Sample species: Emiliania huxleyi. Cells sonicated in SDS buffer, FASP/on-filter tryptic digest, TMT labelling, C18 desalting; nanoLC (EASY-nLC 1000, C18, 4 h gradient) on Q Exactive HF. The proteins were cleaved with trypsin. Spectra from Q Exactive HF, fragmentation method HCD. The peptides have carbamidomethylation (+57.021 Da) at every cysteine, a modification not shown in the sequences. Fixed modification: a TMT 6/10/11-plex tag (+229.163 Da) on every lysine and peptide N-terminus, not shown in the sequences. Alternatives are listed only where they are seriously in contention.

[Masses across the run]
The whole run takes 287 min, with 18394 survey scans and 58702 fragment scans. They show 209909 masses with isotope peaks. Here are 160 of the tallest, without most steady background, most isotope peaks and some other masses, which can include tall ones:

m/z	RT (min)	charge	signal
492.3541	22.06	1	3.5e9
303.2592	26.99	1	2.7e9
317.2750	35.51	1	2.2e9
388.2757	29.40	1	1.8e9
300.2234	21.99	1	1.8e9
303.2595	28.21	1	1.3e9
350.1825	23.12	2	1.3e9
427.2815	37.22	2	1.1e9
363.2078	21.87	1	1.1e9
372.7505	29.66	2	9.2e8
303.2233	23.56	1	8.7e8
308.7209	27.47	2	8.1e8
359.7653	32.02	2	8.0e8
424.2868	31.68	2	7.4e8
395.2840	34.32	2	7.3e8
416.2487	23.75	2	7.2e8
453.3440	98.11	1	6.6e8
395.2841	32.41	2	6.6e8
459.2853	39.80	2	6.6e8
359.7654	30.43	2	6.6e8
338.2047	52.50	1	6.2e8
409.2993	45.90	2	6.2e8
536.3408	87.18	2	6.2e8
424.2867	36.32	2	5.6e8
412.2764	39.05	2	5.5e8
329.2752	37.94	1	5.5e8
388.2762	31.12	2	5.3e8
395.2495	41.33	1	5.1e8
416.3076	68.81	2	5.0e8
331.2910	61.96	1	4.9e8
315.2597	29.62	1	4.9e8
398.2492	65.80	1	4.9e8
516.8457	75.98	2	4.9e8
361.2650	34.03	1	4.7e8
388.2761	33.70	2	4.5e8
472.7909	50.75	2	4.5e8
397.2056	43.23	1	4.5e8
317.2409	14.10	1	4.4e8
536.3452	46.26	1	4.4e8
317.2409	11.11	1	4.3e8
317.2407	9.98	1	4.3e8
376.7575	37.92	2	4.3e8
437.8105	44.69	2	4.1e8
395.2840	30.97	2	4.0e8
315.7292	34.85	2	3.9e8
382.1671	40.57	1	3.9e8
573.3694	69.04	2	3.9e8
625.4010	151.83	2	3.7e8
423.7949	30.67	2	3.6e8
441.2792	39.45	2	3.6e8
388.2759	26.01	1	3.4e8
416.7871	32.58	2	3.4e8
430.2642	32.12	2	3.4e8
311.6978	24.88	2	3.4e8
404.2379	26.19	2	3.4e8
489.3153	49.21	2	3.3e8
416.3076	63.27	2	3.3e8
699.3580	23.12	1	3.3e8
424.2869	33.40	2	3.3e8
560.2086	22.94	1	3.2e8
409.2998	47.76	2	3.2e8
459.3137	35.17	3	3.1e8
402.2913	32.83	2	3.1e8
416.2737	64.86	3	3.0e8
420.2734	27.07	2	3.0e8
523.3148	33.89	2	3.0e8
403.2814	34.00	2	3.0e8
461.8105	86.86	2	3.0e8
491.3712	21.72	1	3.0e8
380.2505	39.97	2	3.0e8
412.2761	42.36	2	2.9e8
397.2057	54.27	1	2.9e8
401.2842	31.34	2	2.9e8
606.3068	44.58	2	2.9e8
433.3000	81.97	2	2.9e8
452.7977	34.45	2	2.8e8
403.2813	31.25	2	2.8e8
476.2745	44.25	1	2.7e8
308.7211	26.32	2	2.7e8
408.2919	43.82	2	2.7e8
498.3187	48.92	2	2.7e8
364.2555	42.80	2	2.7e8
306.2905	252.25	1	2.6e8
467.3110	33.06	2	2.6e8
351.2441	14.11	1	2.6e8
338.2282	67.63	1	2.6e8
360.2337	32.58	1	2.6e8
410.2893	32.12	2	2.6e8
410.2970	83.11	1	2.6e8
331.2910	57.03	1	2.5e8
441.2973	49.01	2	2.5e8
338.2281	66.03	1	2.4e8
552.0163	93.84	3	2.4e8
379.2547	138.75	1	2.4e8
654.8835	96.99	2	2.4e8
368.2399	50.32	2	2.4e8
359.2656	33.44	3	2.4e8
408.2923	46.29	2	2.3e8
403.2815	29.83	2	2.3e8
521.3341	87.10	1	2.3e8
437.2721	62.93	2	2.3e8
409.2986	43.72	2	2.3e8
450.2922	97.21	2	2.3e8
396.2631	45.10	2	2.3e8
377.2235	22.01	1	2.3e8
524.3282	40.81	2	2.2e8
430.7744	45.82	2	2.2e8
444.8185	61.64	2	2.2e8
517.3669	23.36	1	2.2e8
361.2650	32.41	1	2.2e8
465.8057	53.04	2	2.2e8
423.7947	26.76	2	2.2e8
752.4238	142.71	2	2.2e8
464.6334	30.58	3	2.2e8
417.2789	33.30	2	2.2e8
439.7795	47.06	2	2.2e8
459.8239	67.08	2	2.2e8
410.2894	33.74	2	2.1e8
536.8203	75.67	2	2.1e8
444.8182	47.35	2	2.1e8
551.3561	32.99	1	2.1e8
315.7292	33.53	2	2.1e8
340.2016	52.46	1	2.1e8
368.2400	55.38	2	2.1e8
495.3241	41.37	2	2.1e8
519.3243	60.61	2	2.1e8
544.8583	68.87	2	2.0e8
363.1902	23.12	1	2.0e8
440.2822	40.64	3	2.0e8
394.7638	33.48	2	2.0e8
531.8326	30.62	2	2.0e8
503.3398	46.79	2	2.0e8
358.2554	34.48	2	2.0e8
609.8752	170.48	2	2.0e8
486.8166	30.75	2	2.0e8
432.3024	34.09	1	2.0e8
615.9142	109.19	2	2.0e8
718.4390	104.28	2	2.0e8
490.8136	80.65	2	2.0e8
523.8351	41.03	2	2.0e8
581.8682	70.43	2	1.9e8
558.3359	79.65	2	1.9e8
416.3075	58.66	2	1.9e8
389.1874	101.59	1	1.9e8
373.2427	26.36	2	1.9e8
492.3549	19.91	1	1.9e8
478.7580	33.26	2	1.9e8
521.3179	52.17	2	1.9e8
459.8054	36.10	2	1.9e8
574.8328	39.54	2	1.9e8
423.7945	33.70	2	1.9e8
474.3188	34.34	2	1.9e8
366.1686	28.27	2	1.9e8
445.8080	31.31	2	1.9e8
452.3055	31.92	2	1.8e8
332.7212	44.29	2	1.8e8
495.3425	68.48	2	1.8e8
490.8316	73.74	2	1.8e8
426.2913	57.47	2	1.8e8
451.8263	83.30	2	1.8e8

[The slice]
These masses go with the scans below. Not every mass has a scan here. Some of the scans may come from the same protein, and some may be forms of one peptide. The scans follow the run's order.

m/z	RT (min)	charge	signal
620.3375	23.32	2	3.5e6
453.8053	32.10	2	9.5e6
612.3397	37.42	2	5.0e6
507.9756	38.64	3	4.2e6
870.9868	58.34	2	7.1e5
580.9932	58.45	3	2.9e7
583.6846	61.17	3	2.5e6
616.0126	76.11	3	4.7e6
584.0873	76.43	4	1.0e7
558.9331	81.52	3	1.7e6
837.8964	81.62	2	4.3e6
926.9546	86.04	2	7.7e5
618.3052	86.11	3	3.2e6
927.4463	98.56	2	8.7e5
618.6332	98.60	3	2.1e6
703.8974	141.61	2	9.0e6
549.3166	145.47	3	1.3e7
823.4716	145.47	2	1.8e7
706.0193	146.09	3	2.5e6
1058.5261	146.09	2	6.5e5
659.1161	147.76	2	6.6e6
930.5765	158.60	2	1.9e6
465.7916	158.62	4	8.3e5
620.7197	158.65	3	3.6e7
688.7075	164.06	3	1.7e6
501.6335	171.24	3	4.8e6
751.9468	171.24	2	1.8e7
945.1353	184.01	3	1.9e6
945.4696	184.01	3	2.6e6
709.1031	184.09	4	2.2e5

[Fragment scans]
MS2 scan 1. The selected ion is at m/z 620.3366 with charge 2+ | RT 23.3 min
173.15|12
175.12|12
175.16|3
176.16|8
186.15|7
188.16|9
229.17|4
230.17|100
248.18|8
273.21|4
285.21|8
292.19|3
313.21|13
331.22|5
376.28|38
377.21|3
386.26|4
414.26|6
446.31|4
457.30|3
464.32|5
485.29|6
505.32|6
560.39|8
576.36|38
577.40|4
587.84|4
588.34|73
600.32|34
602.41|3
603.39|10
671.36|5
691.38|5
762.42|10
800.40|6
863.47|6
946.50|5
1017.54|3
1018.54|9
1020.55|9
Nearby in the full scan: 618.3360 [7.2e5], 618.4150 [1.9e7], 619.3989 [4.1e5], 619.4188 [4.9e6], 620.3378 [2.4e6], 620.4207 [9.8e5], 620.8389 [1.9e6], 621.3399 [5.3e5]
Assignments: cleaved tag at 230.17, y1 at 376.28, b1 at 377.21, b2-CH4SO at 414.26, b3-CH4SO at 485.29, y2 at 505.32, y3 at 576.36, prec-CH4SO++ at 588.34, b4-CH4SO at 600.32, b5-CH4SO at 671.36, y4 at 691.38, y5 at 762.42, b6-CH4SO at 800.40, y6 at 863.47
Top hit: M(ox)TADAEK (firm)
Source protein: Heat shock protein 70 (EMIHUDRAFT_441734, R1DD63)

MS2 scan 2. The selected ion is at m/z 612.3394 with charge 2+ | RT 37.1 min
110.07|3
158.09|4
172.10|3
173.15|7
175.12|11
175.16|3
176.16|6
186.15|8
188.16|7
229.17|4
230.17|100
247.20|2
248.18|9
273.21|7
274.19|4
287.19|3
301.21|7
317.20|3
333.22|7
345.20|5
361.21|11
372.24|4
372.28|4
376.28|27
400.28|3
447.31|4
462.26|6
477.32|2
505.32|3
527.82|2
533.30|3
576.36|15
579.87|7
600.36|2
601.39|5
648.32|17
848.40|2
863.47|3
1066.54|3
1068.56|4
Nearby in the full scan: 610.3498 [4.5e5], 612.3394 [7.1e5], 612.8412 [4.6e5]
Compared with scan 1, the neutral mass is about 15.99 Da lighter. Recurring here: scan 1's y1, y2, y3 and y6. Shifted by that mass: scan 1's b1 to 361.21.
Assignments: cleaved tag at 230.17, a1 at 333.22, b1 at 361.21, y1 at 376.28, b2 at 462.26, y2 at 505.32, b3 at 533.30, y3 at 576.36, b4 at 648.32, b6 at 848.40, y6 at 863.47
Top hit: MTADAEK (firm)
Source protein: Heat shock protein 70 (EMIHUDRAFT_441734, R1DD63)

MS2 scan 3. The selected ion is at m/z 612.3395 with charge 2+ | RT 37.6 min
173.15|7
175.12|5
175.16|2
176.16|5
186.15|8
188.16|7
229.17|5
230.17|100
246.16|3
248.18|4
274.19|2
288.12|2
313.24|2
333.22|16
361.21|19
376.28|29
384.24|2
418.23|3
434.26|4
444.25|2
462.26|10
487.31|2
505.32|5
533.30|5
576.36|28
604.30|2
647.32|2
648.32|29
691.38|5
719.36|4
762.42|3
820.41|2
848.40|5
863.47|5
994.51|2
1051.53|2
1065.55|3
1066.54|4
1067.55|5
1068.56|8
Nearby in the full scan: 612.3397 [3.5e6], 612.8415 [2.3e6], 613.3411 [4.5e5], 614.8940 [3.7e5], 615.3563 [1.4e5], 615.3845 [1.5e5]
The same precursor as scan 2. Recurring here: scan 2's b2, b3, b4, b6, y1, y2, y3 and y6.
Assignments: cleaved tag at 230.17, int. TAD at 288.12, a1 at 333.22, b1 at 361.21, y1 at 376.28, a2 at 434.26, b2-H2O at 444.25, b2 at 462.26, y2-H2O at 487.31, y2 at 505.32, b3 at 533.30, y3 at 576.36, b4 at 648.32, y4 at 691.38, b5 at 719.36, y5 at 762.42, a6 at 820.41, b6 at 848.40, y6 at 863.47
Top hit: MTADAEK (firm)
Source protein: Heat shock protein 70 (EMIHUDRAFT_441734, R1DD63)

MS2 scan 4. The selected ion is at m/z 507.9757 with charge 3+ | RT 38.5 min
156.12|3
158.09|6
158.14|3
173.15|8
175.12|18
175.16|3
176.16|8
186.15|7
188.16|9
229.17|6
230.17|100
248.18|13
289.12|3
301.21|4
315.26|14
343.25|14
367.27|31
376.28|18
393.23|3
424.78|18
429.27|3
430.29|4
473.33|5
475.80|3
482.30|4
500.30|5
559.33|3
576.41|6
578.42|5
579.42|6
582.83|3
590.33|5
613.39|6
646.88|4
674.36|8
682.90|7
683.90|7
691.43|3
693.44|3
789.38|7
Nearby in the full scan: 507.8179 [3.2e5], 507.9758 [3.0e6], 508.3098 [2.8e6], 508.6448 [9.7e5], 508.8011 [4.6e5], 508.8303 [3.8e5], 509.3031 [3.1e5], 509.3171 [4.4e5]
Assignments: cleaved tag at 230.17, a1 at 315.26, b1 at 343.25, y2++ at 367.27, y1 at 376.28, y3++ at 424.78, b2 at 430.29, y4++ at 482.30, b3 at 559.33, y6++ at 590.33, b4 at 674.36, b5 at 789.38
Top hit: ISEDDKK (firm)
Source protein: Heat shock protein 70 (EMIHUDRAFT_441734, R1DD63)

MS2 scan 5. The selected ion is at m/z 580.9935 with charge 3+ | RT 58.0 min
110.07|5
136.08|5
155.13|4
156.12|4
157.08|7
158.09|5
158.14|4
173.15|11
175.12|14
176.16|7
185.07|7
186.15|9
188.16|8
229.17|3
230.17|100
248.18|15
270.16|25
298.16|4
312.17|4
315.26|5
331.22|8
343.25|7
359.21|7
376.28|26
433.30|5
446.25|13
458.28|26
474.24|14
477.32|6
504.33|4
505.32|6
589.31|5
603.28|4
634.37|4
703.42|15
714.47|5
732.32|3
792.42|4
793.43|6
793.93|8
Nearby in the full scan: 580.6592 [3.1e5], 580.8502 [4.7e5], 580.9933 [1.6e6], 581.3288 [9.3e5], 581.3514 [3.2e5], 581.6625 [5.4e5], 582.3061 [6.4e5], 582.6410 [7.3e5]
Assignments: cleaved tag at 230.17, a1 at 331.22, b1 at 359.21, y1 at 376.28, a2 at 446.25, b2 at 474.24, y2 at 505.32, b3 at 603.28, y6++ at 634.37, b4 at 732.32
Top hit: EDEEFKEK (firm)
Source protein: Heat shock protein 70 (EMIHUDRAFT_441734, R1DD63)

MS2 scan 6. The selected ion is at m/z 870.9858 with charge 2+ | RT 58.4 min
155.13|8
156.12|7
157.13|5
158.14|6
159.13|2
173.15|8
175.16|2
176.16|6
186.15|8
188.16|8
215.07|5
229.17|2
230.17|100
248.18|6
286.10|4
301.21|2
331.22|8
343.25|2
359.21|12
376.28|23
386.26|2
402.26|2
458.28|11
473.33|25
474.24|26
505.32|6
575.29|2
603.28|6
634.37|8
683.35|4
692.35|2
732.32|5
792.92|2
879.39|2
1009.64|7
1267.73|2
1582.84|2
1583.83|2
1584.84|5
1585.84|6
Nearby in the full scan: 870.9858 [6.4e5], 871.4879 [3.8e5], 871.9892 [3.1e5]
The same neutral mass as scan 5, at another charge and at about the same time. The peaks in common include scan 5's b1, b2, b3, b4, y1, y2 and y6++.
Assignments: cleaved tag at 230.17, a1 at 331.22, b1 at 359.21, y1 at 376.28, b2 at 474.24, y2 at 505.32, a3 at 575.29, b3 at 603.28, y6++ at 634.37, b7++ at 683.35, b4 at 732.32, b5 at 879.39, y4 at 1009.64, y6 at 1267.73
Top hit: EDEEFKEK (firm)
Source protein: Heat shock protein 70 (EMIHUDRAFT_441734, R1DD63)

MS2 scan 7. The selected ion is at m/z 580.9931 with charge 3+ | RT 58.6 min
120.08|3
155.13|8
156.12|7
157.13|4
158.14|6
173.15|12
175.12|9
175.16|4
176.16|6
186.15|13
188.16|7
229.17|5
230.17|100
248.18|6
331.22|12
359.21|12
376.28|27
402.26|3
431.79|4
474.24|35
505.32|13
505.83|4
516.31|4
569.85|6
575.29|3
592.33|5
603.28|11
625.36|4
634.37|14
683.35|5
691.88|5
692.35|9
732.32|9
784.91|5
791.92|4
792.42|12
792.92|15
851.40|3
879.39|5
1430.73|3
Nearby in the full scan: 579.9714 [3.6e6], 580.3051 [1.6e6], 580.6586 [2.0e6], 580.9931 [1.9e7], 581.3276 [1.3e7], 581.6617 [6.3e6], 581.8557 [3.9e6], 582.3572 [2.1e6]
Same neutral mass as scan 6, in a different charge state and at about the same time. Recurring here: that scan's b2, b3, b4, b5, b7++, y1, y2 and y6++.
Assignments: F immonium at 120.08, cleaved tag at 230.17, a1 at 331.22, b1 at 359.21, y1 at 376.28, y3++ at 431.79, b2 at 474.24, y2 at 505.32, y5++ at 569.85, a3 at 575.29, b3 at 603.28, y6-H2O++ at 625.36, y6++ at 634.37, b7++ at 683.35, y7++ at 691.88, b4 at 732.32, a5 at 851.40, b5 at 879.39
Top hit: EDEEFKEK (firm)
Source protein: Heat shock protein 70 (EMIHUDRAFT_441734, R1DD63)

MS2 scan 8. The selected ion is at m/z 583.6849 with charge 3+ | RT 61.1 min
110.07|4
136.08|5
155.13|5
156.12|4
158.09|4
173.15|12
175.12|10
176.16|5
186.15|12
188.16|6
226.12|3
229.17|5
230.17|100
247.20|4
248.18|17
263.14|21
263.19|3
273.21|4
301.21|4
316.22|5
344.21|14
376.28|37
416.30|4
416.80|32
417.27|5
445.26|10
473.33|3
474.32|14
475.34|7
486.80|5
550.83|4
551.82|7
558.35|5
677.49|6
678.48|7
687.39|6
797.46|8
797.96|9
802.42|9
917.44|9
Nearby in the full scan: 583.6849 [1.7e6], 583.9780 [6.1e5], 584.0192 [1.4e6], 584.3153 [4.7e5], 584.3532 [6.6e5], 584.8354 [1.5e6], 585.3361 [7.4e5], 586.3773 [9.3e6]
Assignments: cleaved tag at 230.17, a1 at 316.22, b1 at 344.21, y1 at 376.28, y3++ at 416.80, a2 at 417.27, b2 at 445.26, y4++ at 474.32, y2 at 475.34, b3 at 558.35, b4 at 687.39, b5 at 802.42, b6 at 917.44
Top hit: NTLEDDKVK (firm)
Source protein: Heat shock protein 70 (EMIHUDRAFT_441734, R1DD63)

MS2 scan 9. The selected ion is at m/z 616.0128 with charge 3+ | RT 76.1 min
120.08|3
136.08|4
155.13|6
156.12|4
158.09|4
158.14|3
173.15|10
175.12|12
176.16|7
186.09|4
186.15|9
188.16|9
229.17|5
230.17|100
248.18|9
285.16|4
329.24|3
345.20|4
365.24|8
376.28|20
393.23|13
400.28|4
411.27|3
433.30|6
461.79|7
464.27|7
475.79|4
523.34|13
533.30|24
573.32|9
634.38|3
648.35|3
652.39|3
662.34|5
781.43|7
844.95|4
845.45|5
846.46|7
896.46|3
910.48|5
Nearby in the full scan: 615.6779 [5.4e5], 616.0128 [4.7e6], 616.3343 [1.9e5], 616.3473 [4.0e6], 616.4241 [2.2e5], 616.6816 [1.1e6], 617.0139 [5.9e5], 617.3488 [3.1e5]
Assignments: F immonium at 120.08, Y immonium at 136.08, cleaved tag at 230.17, a1 at 365.24, y1 at 376.28, b1 at 393.23, b3++ at 411.27, b2 at 464.27, b4++ at 475.79, y2 at 523.34, b5++ at 533.30, y3-H2O at 634.38, y3 at 652.39, b7++ at 662.34, y4 at 781.43, y5 at 896.46
Top hit: YAKEDEEFK (firm)
Source protein: Heat shock protein 70 (EMIHUDRAFT_441734, R1DD63)

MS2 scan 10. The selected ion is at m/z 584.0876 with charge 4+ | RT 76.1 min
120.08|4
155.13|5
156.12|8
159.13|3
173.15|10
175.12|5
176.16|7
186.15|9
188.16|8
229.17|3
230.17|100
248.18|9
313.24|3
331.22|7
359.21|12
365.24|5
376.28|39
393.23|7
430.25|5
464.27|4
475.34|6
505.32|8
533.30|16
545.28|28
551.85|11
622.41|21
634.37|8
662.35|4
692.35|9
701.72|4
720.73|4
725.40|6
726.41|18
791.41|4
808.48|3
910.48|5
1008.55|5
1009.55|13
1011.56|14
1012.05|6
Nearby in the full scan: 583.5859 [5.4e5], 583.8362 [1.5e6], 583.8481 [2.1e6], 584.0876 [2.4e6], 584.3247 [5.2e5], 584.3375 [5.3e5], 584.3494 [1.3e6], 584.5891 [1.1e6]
Assignments: F immonium at 120.08, cleaved tag at 230.17, a1 at 365.24, y1 at 376.28, b1 at 393.23, b2 at 464.27, y2 at 505.32, b5++ at 533.30, y6++ at 634.37, b7++ at 662.35
Top hit: YAKEDEEFKEK as its M+1 isotope (firm)
Source protein: Heat shock protein 70 (EMIHUDRAFT_441734, R1DD63)

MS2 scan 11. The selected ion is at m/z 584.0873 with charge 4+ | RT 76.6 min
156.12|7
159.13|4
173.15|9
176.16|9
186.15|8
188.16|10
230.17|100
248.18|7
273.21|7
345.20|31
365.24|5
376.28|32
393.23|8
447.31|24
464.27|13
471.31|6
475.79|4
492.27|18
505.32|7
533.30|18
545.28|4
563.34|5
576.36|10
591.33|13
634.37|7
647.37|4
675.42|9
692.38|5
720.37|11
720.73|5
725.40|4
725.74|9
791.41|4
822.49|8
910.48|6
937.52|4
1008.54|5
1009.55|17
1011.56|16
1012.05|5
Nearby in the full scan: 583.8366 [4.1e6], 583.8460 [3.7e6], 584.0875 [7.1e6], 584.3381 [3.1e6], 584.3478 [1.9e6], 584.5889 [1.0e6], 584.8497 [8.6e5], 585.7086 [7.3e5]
Assignments: cleaved tag at 230.17, a1 at 365.24, y1 at 376.28, b1 at 393.23, b2 at 464.27, b4++ at 475.79, y2 at 505.32, b5++ at 533.30, y6++ at 634.37, y10+++ at 647.37
Top hit: YAKEDEEFKEK as its M+1 isotope (firm)
Source protein: Heat shock protein 70 (EMIHUDRAFT_441734, R1DD63)

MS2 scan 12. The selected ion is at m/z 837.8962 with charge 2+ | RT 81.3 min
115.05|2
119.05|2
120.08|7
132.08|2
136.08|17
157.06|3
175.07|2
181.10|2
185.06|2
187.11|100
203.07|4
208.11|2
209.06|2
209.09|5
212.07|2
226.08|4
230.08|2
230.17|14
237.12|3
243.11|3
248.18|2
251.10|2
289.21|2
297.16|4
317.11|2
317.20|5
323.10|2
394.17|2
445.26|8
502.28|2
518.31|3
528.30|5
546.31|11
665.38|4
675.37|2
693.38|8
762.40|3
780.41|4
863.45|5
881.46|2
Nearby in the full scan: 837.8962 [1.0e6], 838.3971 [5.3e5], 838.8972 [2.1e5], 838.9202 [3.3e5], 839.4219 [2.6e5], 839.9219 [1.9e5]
Assignments: F immonium at 120.08, Y immonium at 136.08, int. SD-CO at 175.07, int. SD-H2O at 185.06, y2 at 187.11, int. SD at 203.07, int. DN at 230.08, cleaved tag at 230.17, int. NQ at 243.11, int. YS at 251.10, a1 at 289.21, y3-H2O at 297.16, int. SDN at 317.11, b1 at 317.20, b2 at 445.26, a3 at 518.31, b3-H2O at 528.30, b3 at 546.31, a4 at 665.38, b4-H2O at 675.37, b4 at 693.38, b5-H2O at 762.40, b5 at 780.41, b6-H2O at 863.45, b6 at 881.46
Top hit: SQTFSTYSDNQPA (firm)
Source protein: Heat shock protein 70 (EMIHUDRAFT_441734, R1DD63)

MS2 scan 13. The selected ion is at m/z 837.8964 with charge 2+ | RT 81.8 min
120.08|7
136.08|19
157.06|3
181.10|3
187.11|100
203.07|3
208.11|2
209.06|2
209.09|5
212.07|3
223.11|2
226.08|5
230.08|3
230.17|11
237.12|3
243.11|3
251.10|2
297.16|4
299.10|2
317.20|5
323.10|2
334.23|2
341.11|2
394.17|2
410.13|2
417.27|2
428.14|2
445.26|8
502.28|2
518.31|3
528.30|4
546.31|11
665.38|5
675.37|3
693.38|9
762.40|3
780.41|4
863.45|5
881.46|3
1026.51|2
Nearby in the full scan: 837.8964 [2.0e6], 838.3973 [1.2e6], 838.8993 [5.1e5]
The same precursor as scan 12. The peaks in common include scan 12's b1, b2, b3, b4, b5, b6 and y2.
Assignments: F immonium at 120.08, Y immonium at 136.08, y2 at 187.11, int. SD at 203.07, int. YS-CO at 223.11, int. DN at 230.08, cleaved tag at 230.17, int. NQ at 243.11, int. YS at 251.10, y3-H2O at 297.16, b1 at 317.20, a2 at 417.27, b2 at 445.26, a3 at 518.31, b3-H2O at 528.30, b3 at 546.31, a4 at 665.38, b4-H2O at 675.37, b4 at 693.38, b5-H2O at 762.40, b5 at 780.41, b6-H2O at 863.45, b6 at 881.46, b7-H2O at 1026.51
Top hit: SQTFSTYSDNQPA (firm)
Source protein: Heat shock protein 70 (EMIHUDRAFT_441734, R1DD63)

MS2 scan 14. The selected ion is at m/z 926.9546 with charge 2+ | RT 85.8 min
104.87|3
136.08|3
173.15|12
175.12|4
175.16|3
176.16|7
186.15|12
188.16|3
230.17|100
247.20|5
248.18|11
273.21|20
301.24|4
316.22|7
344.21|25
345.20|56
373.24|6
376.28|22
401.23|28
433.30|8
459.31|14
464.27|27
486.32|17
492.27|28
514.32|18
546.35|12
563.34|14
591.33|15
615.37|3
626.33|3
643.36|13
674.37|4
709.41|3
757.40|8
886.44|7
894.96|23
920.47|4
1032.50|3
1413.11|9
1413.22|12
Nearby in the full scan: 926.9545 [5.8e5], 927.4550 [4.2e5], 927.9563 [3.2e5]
Assignments: Y immonium at 136.08, cleaved tag at 230.17, a1 at 316.22, b1 at 344.21, a2 at 373.24, y1 at 376.28, b2 at 401.23, y2-CH4SO at 459.31, a3 at 486.32, b3 at 514.32, y3-CH4SO at 546.35, a4 at 615.37, b4-NH3 at 626.33, b4 at 643.36, y4-CH4SO at 709.41, b5 at 757.40, prec-CH4SO++ at 894.96, b6 at 920.47, y6-CH4SO at 1032.50
Top hit: NGLENYCYSM(ox)K (firm)
Source protein: Heat shock protein 70 (EMIHUDRAFT_441734, R1DD63)

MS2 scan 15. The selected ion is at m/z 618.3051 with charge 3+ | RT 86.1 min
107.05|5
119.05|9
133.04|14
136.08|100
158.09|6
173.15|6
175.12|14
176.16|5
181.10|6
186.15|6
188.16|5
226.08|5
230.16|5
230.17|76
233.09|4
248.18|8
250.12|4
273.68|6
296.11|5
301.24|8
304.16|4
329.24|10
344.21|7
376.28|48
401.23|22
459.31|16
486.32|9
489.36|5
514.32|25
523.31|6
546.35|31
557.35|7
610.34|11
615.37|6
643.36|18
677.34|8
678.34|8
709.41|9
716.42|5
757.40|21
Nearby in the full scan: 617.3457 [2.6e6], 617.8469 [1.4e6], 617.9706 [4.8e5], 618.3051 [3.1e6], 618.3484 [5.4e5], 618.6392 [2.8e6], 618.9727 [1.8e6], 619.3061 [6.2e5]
Same neutral mass as scan 14, in a different charge state and at about the same time. The peaks in common include that scan's b1, b2, b3, b4, b5 and y1.
Assignments: C(cam) immonium at 133.04, Y immonium at 136.08, cleaved tag at 230.17, b1 at 344.21, y1 at 376.28, b2 at 401.23, y2-CH4SO at 459.31, a3 at 486.32, b3 at 514.32, y2 at 523.31, y3-CH4SO at 546.35, y3 at 610.34, a4 at 615.37, b4 at 643.36, y4-CH4SO at 709.41, b5 at 757.40
Top hit: NGLENYCYSM(ox)K (firm)
Source protein: Heat shock protein 70 (EMIHUDRAFT_441734, R1DD63)

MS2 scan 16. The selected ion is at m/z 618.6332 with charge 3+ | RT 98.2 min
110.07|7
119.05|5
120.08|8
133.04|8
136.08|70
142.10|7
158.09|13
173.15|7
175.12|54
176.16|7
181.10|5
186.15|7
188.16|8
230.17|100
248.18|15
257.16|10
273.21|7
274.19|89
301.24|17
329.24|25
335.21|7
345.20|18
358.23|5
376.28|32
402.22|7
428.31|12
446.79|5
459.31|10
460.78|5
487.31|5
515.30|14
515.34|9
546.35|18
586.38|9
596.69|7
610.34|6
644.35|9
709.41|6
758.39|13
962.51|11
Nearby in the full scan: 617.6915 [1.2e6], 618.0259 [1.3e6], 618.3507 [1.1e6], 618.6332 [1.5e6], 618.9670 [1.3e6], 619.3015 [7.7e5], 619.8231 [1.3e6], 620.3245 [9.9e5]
Against scan 14, this peptide measures about 0.98 Da heavier. Shared peaks include scan 14's y1. Moved by the same mass: that scan's b1 to 345.20, b2 to 402.22, b3 to 515.30, b4 to 644.35, b5 to 758.39.
Assignments: C(cam) immonium at 133.04, Y immonium at 136.08, cleaved tag at 230.17, b1 at 345.20, y1 at 376.28, b2 at 402.22, y2-CH4SO at 459.31, a3 at 487.31, b3 at 515.30, y3-CH4SO at 546.35, y3 at 610.34, b4 at 644.35, y4-CH4SO at 709.41, b5 at 758.39
Top hit: N(deam)GLENYCYSM(ox)K (firm)
Source protein: Heat shock protein 70 (EMIHUDRAFT_441734, R1DD63)

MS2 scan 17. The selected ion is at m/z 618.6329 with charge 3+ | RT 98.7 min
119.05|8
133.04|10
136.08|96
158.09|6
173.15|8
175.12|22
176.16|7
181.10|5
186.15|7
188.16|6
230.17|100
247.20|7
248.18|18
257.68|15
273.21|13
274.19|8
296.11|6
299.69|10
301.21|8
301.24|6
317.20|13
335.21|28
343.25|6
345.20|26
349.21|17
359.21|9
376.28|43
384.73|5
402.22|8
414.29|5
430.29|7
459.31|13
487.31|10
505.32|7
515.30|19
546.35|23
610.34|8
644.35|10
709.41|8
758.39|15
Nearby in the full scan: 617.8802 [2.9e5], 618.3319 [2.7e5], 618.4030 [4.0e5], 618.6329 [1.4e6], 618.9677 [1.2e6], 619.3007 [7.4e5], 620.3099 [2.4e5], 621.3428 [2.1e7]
Same precursor as scan 16. Recurring here: that scan's b1, b2, b3, b4, b5, y1 and y3.
Assignments: C(cam) immonium at 133.04, Y immonium at 136.08, cleaved tag at 230.17, a1 at 317.20, b1 at 345.20, y1 at 376.28, b2 at 402.22, y2-CH4SO at 459.31, a3 at 487.31, b3 at 515.30, y3-CH4SO at 546.35, y3 at 610.34, b4 at 644.35, y4-CH4SO at 709.41, b5 at 758.39
Top hit: N(deam)GLENYCYSM(ox)K (firm)
Source protein: Heat shock protein 70 (EMIHUDRAFT_441734, R1DD63)

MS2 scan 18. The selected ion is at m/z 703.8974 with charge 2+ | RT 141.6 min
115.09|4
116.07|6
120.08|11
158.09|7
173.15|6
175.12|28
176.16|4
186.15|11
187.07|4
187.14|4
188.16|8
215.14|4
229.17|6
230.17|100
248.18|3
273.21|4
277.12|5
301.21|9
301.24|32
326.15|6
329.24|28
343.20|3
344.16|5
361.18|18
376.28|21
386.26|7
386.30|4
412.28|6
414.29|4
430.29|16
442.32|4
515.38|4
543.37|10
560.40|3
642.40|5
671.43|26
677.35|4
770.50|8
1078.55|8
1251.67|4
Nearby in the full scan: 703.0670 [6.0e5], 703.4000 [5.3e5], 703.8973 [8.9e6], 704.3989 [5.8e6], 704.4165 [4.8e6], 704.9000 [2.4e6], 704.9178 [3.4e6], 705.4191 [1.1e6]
Assignments: F immonium at 120.08, y1-NH3 at 158.09, y1 at 175.12, int. EG at 187.07, int. TI-CO at 187.14, int. TI at 215.14, cleaved tag at 230.17, int. FE at 277.12, a1 at 301.24, b1 at 329.24, int. TIQ at 343.20, y3-NH3 at 344.16, y3 at 361.18, b2-H2O at 412.28, b2 at 430.29, a3 at 515.38, b3 at 543.37, b4 at 671.43, b5 at 770.50, y9 at 1078.55
Top hit: VTIQVFEGER (firm)
Source protein: Heat shock protein 70 (EMIHUDRAFT_441734, R1DD63)

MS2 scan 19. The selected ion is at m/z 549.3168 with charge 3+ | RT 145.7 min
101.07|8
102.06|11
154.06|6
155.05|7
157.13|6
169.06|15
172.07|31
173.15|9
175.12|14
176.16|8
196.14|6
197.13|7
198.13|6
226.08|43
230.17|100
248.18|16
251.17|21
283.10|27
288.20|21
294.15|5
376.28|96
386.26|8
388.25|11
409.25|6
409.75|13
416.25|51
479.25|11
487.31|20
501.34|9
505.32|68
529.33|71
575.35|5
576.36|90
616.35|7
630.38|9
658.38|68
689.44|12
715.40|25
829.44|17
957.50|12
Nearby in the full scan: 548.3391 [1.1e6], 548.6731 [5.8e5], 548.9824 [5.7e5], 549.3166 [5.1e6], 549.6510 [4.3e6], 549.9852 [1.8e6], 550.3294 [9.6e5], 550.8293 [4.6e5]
Assignments: Q immonium at 101.07, E immonium at 102.06, int. GN at 172.07, cleaved tag at 230.17, y1 at 376.28, a1 at 388.25, b1 at 416.25, y2-H2O at 487.31, a2 at 501.34, y2 at 505.32, b2 at 529.33, y3 at 576.36, a3 at 630.38, b3 at 658.38, y4 at 689.44, b4 at 715.40, b5 at 829.44, b6 at 957.50
Top hit: WLEGNQLAEK (firm)
Source protein: Heat shock protein 70 (EMIHUDRAFT_441734, R1DD63)

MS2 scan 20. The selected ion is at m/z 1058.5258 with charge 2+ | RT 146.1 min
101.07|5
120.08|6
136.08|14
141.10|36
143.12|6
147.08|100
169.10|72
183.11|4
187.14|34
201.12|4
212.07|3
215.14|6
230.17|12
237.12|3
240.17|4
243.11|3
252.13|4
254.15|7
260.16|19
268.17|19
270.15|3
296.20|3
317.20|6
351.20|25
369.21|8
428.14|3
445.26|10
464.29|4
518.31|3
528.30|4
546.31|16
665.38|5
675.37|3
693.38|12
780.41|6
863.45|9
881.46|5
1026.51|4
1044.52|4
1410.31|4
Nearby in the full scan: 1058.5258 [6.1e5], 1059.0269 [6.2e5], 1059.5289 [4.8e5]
Against scan 13, the neutral mass is about 441.26 Da heavier. Shared peaks include that scan's b1, b2, b3, b4, b5 and b6.
Assignments: Q immonium at 101.07, F immonium at 120.08, Y immonium at 136.08, int. PA-CO at 141.10, y1 at 147.08, int. PA at 169.10, int. VT-H2O at 183.11, int. TI-CO at 187.14, int. VT at 201.12, int. TI at 215.14, cleaved tag at 230.17, int. NQ at 243.11, y2 at 260.16, int. PAV at 268.17, b1 at 317.20, int. PAVT at 369.21, b2 at 445.26, a3 at 518.31, b3-H2O at 528.30, b3 at 546.31, a4 at 665.38, b4-H2O at 675.37, b4 at 693.38, b5 at 780.41, b6-H2O at 863.45, b6 at 881.46, b7-H2O at 1026.51, b7 at 1044.52
Top hit: SQTFSTYSDNQPAVTIQ (firm)
Source protein: Heat shock protein 70 (EMIHUDRAFT_441734, R1DD63)

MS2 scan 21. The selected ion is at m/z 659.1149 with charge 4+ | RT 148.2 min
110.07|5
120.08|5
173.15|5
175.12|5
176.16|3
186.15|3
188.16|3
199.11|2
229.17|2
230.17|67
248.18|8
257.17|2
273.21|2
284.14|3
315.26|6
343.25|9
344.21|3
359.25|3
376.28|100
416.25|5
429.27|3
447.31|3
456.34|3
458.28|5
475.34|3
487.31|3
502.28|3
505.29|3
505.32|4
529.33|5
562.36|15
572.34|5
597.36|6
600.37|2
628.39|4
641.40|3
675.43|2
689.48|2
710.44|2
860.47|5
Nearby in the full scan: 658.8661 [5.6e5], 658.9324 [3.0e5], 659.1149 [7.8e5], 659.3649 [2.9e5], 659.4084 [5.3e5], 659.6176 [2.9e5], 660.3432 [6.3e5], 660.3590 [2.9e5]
Assignments: H immonium at 110.07, F immonium at 120.08, cleaved tag at 230.17, y2++ at 257.17, y1-NH3 at 359.25, y1 at 376.28, b1 at 416.25, b2 at 529.33, y3 at 600.37
Top hit: WLEGNQLAEKEEFSHK as its M+1 isotope (tentative)
Source protein: Heat shock protein 70 (EMIHUDRAFT_441734, R1DD63), if the peptide is right

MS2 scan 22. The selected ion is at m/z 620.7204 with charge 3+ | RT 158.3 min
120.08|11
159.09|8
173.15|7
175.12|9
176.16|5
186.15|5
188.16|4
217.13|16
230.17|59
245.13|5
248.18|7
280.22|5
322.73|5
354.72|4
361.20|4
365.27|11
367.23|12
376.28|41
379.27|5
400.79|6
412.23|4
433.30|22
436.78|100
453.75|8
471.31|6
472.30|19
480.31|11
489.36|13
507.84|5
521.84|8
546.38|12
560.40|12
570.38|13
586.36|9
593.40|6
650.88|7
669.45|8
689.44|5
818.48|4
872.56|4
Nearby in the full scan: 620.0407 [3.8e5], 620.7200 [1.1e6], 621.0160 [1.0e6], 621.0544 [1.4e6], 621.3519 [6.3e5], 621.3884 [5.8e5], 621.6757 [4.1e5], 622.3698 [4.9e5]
Assignments: cleaved tag at 230.17, b2++ at 322.73, y1 at 376.28, b3++ at 379.27, b4++ at 436.78, b5++ at 472.30, y2 at 489.36, b6++ at 521.84, y3 at 560.40, b7++ at 586.36, b8++ at 650.88, y4 at 689.44, y5 at 818.48, b4 at 872.56
Top hit: KGLDAVEEALK (firm)
Source protein: Heat shock protein 70 (EMIHUDRAFT_441734, R1DD63)

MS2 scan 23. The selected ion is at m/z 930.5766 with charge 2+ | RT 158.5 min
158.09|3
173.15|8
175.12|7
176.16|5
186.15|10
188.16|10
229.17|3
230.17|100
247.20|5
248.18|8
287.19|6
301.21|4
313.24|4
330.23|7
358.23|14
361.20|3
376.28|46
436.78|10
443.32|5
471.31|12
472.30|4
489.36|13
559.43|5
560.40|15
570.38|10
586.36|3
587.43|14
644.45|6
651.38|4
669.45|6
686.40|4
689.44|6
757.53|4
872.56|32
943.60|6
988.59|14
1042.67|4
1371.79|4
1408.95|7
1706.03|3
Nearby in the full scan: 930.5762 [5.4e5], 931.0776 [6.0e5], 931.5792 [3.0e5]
Same neutral mass as scan 22, at another charge and at about the same time. Shared peaks include that scan's b4, b5++, b7++, y1, y2, y3 and y4.
Assignments: cleaved tag at 230.17, y1 at 376.28, b5++ at 472.30, y2 at 489.36, a1 at 559.43, y3 at 560.40, b7++ at 586.36, b1 at 587.43, b2 at 644.45, b9++ at 686.40, y4 at 689.44, b3 at 757.53, b4 at 872.56, b5 at 943.60, y7 at 988.59, b6 at 1042.67, b9 at 1371.79
Top hit: KGLDAVEEALK (firm)
Source protein: Heat shock protein 70 (EMIHUDRAFT_441734, R1DD63)

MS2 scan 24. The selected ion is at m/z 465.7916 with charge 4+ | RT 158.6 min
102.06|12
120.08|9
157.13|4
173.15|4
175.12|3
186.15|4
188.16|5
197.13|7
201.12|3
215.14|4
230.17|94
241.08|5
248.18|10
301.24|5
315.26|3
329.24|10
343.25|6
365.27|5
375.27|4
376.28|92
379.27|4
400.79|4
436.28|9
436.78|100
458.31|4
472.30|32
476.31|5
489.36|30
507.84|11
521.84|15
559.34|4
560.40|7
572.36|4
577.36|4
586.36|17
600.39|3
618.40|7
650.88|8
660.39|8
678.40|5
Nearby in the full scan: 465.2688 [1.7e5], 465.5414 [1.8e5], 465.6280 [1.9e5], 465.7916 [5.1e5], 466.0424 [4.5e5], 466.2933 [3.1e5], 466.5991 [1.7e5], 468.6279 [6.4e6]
The same neutral mass as scan 23, in a different charge state and at about the same time. The peaks in common include scan 23's b5++, b7++, y1, y2 and y3.
Assignments: E immonium at 102.06, cleaved tag at 230.17, y1 at 376.28, b3++ at 379.27, b4++ at 436.78, b5++ at 472.30, y2 at 489.36, b6++ at 521.84, y3 at 560.40, b7-H2O++ at 577.36, b7++ at 586.36, b8++ at 650.88
Top hit: KGLDAVEEALK (firm)
Source protein: Heat shock protein 70 (EMIHUDRAFT_441734, R1DD63)

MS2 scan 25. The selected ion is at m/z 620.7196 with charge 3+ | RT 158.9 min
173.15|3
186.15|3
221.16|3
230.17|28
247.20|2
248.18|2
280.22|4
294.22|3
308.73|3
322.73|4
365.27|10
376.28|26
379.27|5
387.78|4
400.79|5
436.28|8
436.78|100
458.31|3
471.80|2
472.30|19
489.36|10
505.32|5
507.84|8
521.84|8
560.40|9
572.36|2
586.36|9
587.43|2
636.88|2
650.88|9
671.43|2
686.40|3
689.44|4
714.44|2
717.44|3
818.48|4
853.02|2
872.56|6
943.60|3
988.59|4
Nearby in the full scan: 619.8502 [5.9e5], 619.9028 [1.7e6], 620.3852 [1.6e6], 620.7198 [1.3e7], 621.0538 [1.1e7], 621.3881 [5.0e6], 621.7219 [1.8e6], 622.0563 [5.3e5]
Same neutral mass as scan 24, at another charge and at about the same time. The peaks in common include scan 24's b4++, b5++, b6++, b7++, b8++, y1, y2 and y3.
Assignments: cleaved tag at 230.17, b1++ at 294.22, b2++ at 322.73, y1 at 376.28, b3++ at 379.27, b4++ at 436.78, b5++ at 472.30, y2 at 489.36, b6++ at 521.84, y3 at 560.40, b7++ at 586.36, b1 at 587.43, b8++ at 650.88, y4-H2O at 671.43, b9++ at 686.40, y4 at 689.44, y5 at 818.48, b4 at 872.56, b5 at 943.60, y7 at 988.59
Top hit: KGLDAVEEALK (firm)
Source protein: Heat shock protein 70 (EMIHUDRAFT_441734, R1DD63)

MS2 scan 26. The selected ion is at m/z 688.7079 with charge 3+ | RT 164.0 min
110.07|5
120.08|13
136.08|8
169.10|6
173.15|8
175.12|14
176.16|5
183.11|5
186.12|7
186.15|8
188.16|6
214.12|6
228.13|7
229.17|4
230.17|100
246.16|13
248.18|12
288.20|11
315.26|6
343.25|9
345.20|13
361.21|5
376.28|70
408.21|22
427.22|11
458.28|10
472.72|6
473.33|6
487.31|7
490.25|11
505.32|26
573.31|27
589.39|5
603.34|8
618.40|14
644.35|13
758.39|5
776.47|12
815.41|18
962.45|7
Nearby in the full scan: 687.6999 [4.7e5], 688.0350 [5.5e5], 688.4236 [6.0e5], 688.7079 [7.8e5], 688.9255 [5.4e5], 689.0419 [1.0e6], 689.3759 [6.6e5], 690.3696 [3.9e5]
Assignments: int. NV-CO at 186.12, int. NV at 214.12, int. LN at 228.13, cleaved tag at 230.17, b1 at 345.20, y1 at 376.28, b2 at 458.28, y2-H2O at 487.31, y2 at 505.32, b3 at 573.31, y3 at 618.40, b4 at 644.35, b5 at 758.39, y5 at 776.47, b6 at 815.41, b7 at 962.45
Top hit: DIDANGM(ox)LNVSALEK (firm)
Source protein: Heat shock protein 70 (EMIHUDRAFT_441734, R1DD63)

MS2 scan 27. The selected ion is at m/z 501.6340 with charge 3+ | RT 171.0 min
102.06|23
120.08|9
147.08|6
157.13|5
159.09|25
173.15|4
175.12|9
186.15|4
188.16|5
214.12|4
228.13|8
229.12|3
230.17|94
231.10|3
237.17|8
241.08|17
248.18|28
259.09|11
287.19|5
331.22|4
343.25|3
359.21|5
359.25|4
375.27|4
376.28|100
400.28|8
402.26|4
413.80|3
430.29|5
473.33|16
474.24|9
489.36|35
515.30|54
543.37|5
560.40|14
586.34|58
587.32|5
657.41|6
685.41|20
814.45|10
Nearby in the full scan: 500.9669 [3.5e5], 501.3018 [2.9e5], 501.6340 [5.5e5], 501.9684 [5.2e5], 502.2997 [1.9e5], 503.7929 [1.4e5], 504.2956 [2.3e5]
Against scan 25, the neutral mass is about 357.26 Da lighter. Shared peaks include scan 25's y1, y2 and y3. Moved by the same mass: scan 25's b4 to 515.30 (b3 here), b5 to 586.34 (b4 here).
Assignments: E immonium at 102.06, int. LD at 229.12, cleaved tag at 230.17, int. EE-CO at 231.10, int. EE-H2O at 241.08, int. EE at 259.09, b1 at 287.19, y1-NH3 at 359.25, y1 at 376.28, b2 at 400.28, y2 at 489.36, b3 at 515.30, y3-NH3 at 543.37, y3 at 560.40, b4 at 586.34, a5 at 657.41, b5 at 685.41, b6 at 814.45
Top hit: GLDAVEEALK (firm)
Source protein: Heat shock protein 70 (EMIHUDRAFT_441734, R1DD63)

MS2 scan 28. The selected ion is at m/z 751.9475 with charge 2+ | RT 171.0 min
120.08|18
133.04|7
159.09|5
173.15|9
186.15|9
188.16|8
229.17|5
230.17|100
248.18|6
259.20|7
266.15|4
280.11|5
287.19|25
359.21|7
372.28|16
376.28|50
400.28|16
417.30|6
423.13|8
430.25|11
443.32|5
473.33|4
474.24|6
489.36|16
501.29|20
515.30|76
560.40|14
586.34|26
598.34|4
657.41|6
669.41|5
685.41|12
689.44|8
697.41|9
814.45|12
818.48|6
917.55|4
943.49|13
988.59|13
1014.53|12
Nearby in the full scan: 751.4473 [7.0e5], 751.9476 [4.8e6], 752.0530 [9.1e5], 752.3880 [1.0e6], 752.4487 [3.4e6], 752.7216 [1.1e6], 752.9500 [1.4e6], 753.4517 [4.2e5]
Same neutral mass as scan 27, at another charge and at about the same time. Recurring here: scan 27's b2, b3, b4, b5, b6, y1, y2 and y3.
Assignments: cleaved tag at 230.17, a1 at 259.20, b1 at 287.19, a2 at 372.28, y1 at 376.28, b2 at 400.28, y2 at 489.36, b3 at 515.30, y3 at 560.40, b4 at 586.34, a5 at 657.41, b5 at 685.41, y4 at 689.44, b6 at 814.45, y5 at 818.48, y6 at 917.55, b7 at 943.49, y7 at 988.59, b8 at 1014.53
Top hit: GLDAVEEALK (firm)
Source protein: Heat shock protein 70 (EMIHUDRAFT_441734, R1DD63)

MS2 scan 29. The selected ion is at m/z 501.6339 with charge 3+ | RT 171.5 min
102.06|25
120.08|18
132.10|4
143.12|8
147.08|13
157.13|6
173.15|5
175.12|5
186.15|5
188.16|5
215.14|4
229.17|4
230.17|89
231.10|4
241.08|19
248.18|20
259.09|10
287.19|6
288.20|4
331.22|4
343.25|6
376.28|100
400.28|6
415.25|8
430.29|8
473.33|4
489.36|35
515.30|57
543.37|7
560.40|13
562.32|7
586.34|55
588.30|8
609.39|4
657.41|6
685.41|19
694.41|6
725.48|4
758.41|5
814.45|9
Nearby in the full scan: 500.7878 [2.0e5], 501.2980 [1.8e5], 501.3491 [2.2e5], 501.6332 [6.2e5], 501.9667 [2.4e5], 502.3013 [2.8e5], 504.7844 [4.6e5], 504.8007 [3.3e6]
Same precursor as scan 27. Shared peaks include that scan's b2, b3, b4, b5, b6, y1, y2 and y3.
Assignments: E immonium at 102.06, cleaved tag at 230.17, int. EE-CO at 231.10, int. EE-H2O at 241.08, int. EE at 259.09, b1 at 287.19, y1 at 376.28, b2 at 400.28, y2 at 489.36, b3 at 515.30, y3-NH3 at 543.37, y3 at 560.40, b4 at 586.34, a5 at 657.41, b5 at 685.41, b6 at 814.45
Top hit: GLDAVEEALK (firm)
Source protein: Heat shock protein 70 (EMIHUDRAFT_441734, R1DD63)

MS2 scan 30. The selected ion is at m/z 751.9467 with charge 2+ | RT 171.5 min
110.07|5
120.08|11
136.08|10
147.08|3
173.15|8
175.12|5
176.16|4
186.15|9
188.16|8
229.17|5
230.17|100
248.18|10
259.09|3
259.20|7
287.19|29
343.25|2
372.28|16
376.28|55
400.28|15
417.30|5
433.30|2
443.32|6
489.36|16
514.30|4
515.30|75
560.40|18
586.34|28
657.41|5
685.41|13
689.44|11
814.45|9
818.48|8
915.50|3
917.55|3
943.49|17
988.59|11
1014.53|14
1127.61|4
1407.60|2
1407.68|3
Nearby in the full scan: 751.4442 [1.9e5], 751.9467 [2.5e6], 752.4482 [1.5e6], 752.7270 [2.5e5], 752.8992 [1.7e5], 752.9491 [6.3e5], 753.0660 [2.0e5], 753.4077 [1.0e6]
The same neutral mass as scan 29, in a different charge state and at about the same time. Shared peaks include scan 29's b2, b3, b4, b5, b6, y1, y2 and y3.
Assignments: cleaved tag at 230.17, int. EE at 259.09, a1 at 259.20, b1 at 287.19, a2 at 372.28, y1 at 376.28, b2 at 400.28, y2 at 489.36, b3 at 515.30, y3 at 560.40, b4 at 586.34, a5 at 657.41, b5 at 685.41, y4 at 689.44, b6 at 814.45, y5 at 818.48, a7 at 915.50, y6 at 917.55, b7 at 943.49, y7 at 988.59, b8 at 1014.53, b9 at 1127.61
Top hit: GLDAVEEALK (firm)
Source protein: Heat shock protein 70 (EMIHUDRAFT_441734, R1DD63)

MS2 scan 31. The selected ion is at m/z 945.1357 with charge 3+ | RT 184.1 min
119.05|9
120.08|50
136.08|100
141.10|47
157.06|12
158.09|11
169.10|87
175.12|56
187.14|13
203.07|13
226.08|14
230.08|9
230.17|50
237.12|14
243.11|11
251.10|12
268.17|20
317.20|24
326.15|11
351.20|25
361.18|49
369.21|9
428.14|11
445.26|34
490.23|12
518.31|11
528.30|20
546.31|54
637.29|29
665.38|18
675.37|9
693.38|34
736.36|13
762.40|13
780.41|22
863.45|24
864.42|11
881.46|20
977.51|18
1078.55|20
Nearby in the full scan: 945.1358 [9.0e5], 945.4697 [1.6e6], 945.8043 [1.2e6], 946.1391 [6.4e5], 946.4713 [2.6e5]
Relative to scan 20, this peptide measures about 717.35 Da heavier. Recurring here: scan 20's b1, b2, b3, b4, b5 and b6. Moved by the same mass: scan 20's y1 to 864.42 (y7 here), y2 to 977.51 (y8 here).
Assignments: F immonium at 120.08, Y immonium at 136.08, int. PA-CO at 141.10, y1-NH3 at 158.09, int. PA at 169.10, y1 at 175.12, int. SD at 203.07, int. DN at 230.08, cleaved tag at 230.17, int. NQ at 243.11, int. YS at 251.10, int. PAV at 268.17, b1 at 317.20, y3 at 361.18, int. PAVT at 369.21, b2 at 445.26, y4 at 490.23, a3 at 518.31, b3-H2O at 528.30, b3 at 546.31, y5 at 637.29, a4 at 665.38, b4-H2O at 675.37, b4 at 693.38, y6 at 736.36, b5-H2O at 762.40, b5 at 780.41, b6-H2O at 863.45, y7 at 864.42, b6 at 881.46, y8 at 977.51, y9 at 1078.55
Top hit: SQTFSTYSDNQPAVTIQVFEGER (firm)
Source protein: Heat shock protein 70 (EMIHUDRAFT_441734, R1DD63)

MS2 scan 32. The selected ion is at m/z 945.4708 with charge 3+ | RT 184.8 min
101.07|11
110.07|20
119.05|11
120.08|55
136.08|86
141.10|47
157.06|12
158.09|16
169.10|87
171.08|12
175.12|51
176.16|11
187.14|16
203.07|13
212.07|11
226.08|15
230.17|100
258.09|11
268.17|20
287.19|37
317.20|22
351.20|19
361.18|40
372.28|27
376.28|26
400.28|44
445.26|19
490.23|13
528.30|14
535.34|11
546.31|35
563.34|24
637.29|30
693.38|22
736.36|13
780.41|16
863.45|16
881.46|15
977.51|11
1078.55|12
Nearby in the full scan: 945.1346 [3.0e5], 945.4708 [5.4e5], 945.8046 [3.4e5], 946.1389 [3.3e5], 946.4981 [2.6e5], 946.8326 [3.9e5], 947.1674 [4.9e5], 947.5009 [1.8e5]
Assignments: Q immonium at 101.07, F immonium at 120.08, Y immonium at 136.08, int. PA-CO at 141.10, y1-NH3 at 158.09, int. PA at 169.10, y1 at 175.12, int. SD at 203.07, cleaved tag at 230.17, int. PAV at 268.17, b1 at 317.20, y3 at 361.18, b2 at 445.26, y4 at 490.23, b3-H2O at 528.30, b3 at 546.31, y5 at 637.29, b4 at 693.38, y6 at 736.36, b5 at 780.41, b6-H2O at 863.45, b6 at 881.46, y8 at 977.51, y9 at 1078.55
Top hit: SQTFSTYSDNQPAVTIQVFEGER as its M+1 isotope (firm)
Source protein: Heat shock protein 70 (EMIHUDRAFT_441734, R1DD63)

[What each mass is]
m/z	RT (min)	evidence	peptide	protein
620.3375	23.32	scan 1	M(ox)TADAEK	Heat shock protein 70 (R1DD63)
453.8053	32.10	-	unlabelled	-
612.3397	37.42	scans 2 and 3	MTADAEK	Heat shock protein 70 (R1DD63)
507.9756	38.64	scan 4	ISEDDKK	Heat shock protein 70 (R1DD63)
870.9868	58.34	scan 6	EDEEFKEK	Heat shock protein 70 (R1DD63)
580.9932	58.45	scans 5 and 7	EDEEFKEK	Heat shock protein 70 (R1DD63)
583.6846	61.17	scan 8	NTLEDDKVK	Heat shock protein 70 (R1DD63)
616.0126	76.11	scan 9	YAKEDEEFK	Heat shock protein 70 (R1DD63)
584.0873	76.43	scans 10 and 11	YAKEDEEFKEK as its M+1 isotope	Heat shock protein 70 (R1DD63)
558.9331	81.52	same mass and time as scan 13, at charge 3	SQTFSTYSDNQPA	Heat shock protein 70 (R1DD63)
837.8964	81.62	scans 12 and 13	SQTFSTYSDNQPA	Heat shock protein 70 (R1DD63)
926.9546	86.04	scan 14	NGLENYCYSM(ox)K	Heat shock protein 70 (R1DD63)
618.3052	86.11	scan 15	NGLENYCYSM(ox)K	Heat shock protein 70 (R1DD63)
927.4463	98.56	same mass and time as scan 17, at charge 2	N(deam)GLENYCYSM(ox)K	Heat shock protein 70 (R1DD63)
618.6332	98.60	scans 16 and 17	N(deam)GLENYCYSM(ox)K	Heat shock protein 70 (R1DD63)
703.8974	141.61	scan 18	VTIQVFEGER	Heat shock protein 70 (R1DD63)
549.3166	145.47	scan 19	WLEGNQLAEK	Heat shock protein 70 (R1DD63)
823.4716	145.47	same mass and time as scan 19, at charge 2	WLEGNQLAEK	Heat shock protein 70 (R1DD63)
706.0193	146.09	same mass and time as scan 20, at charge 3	SQTFSTYSDNQPAVTIQ	Heat shock protein 70 (R1DD63)
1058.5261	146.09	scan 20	SQTFSTYSDNQPAVTIQ	Heat shock protein 70 (R1DD63)
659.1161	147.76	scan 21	WLEGNQLAEKEEFSHK as its M+1 isotope (only a guess)	Heat shock protein 70 (R1DD63), if the peptide is right
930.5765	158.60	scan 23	KGLDAVEEALK	Heat shock protein 70 (R1DD63)
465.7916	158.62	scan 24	KGLDAVEEALK	Heat shock protein 70 (R1DD63)
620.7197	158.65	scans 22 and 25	KGLDAVEEALK	Heat shock protein 70 (R1DD63)
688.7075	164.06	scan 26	DIDANGM(ox)LNVSALEK	Heat shock protein 70 (R1DD63)
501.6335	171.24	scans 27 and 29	GLDAVEEALK	Heat shock protein 70 (R1DD63)
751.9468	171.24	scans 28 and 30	GLDAVEEALK	Heat shock protein 70 (R1DD63)
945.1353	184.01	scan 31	SQTFSTYSDNQPAVTIQVFEGER	Heat shock protein 70 (R1DD63)
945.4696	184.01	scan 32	SQTFSTYSDNQPAVTIQVFEGER as its M+1 isotope	Heat shock protein 70 (R1DD63)
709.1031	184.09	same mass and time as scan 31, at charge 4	SQTFSTYSDNQPAVTIQVFEGER	Heat shock protein 70 (R1DD63)

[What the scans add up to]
- Scans 1, 2, 3, 4, 5, 6, 7, 8, 9, 10, 11, 12, 13, 14, 15, 16, 17, 18, 19, 20, 22, 23, 24, 25, 26, 27, 28, 29, 30, 31 and 32: 15 peptides of Heat shock protein 70 (EMIHUDRAFT_441734, R1DD63). These scans cover residues 431-453, 485-499, 524-541, 546-565 and 568-595 of its 653 residues. Scan 21 may belong here too.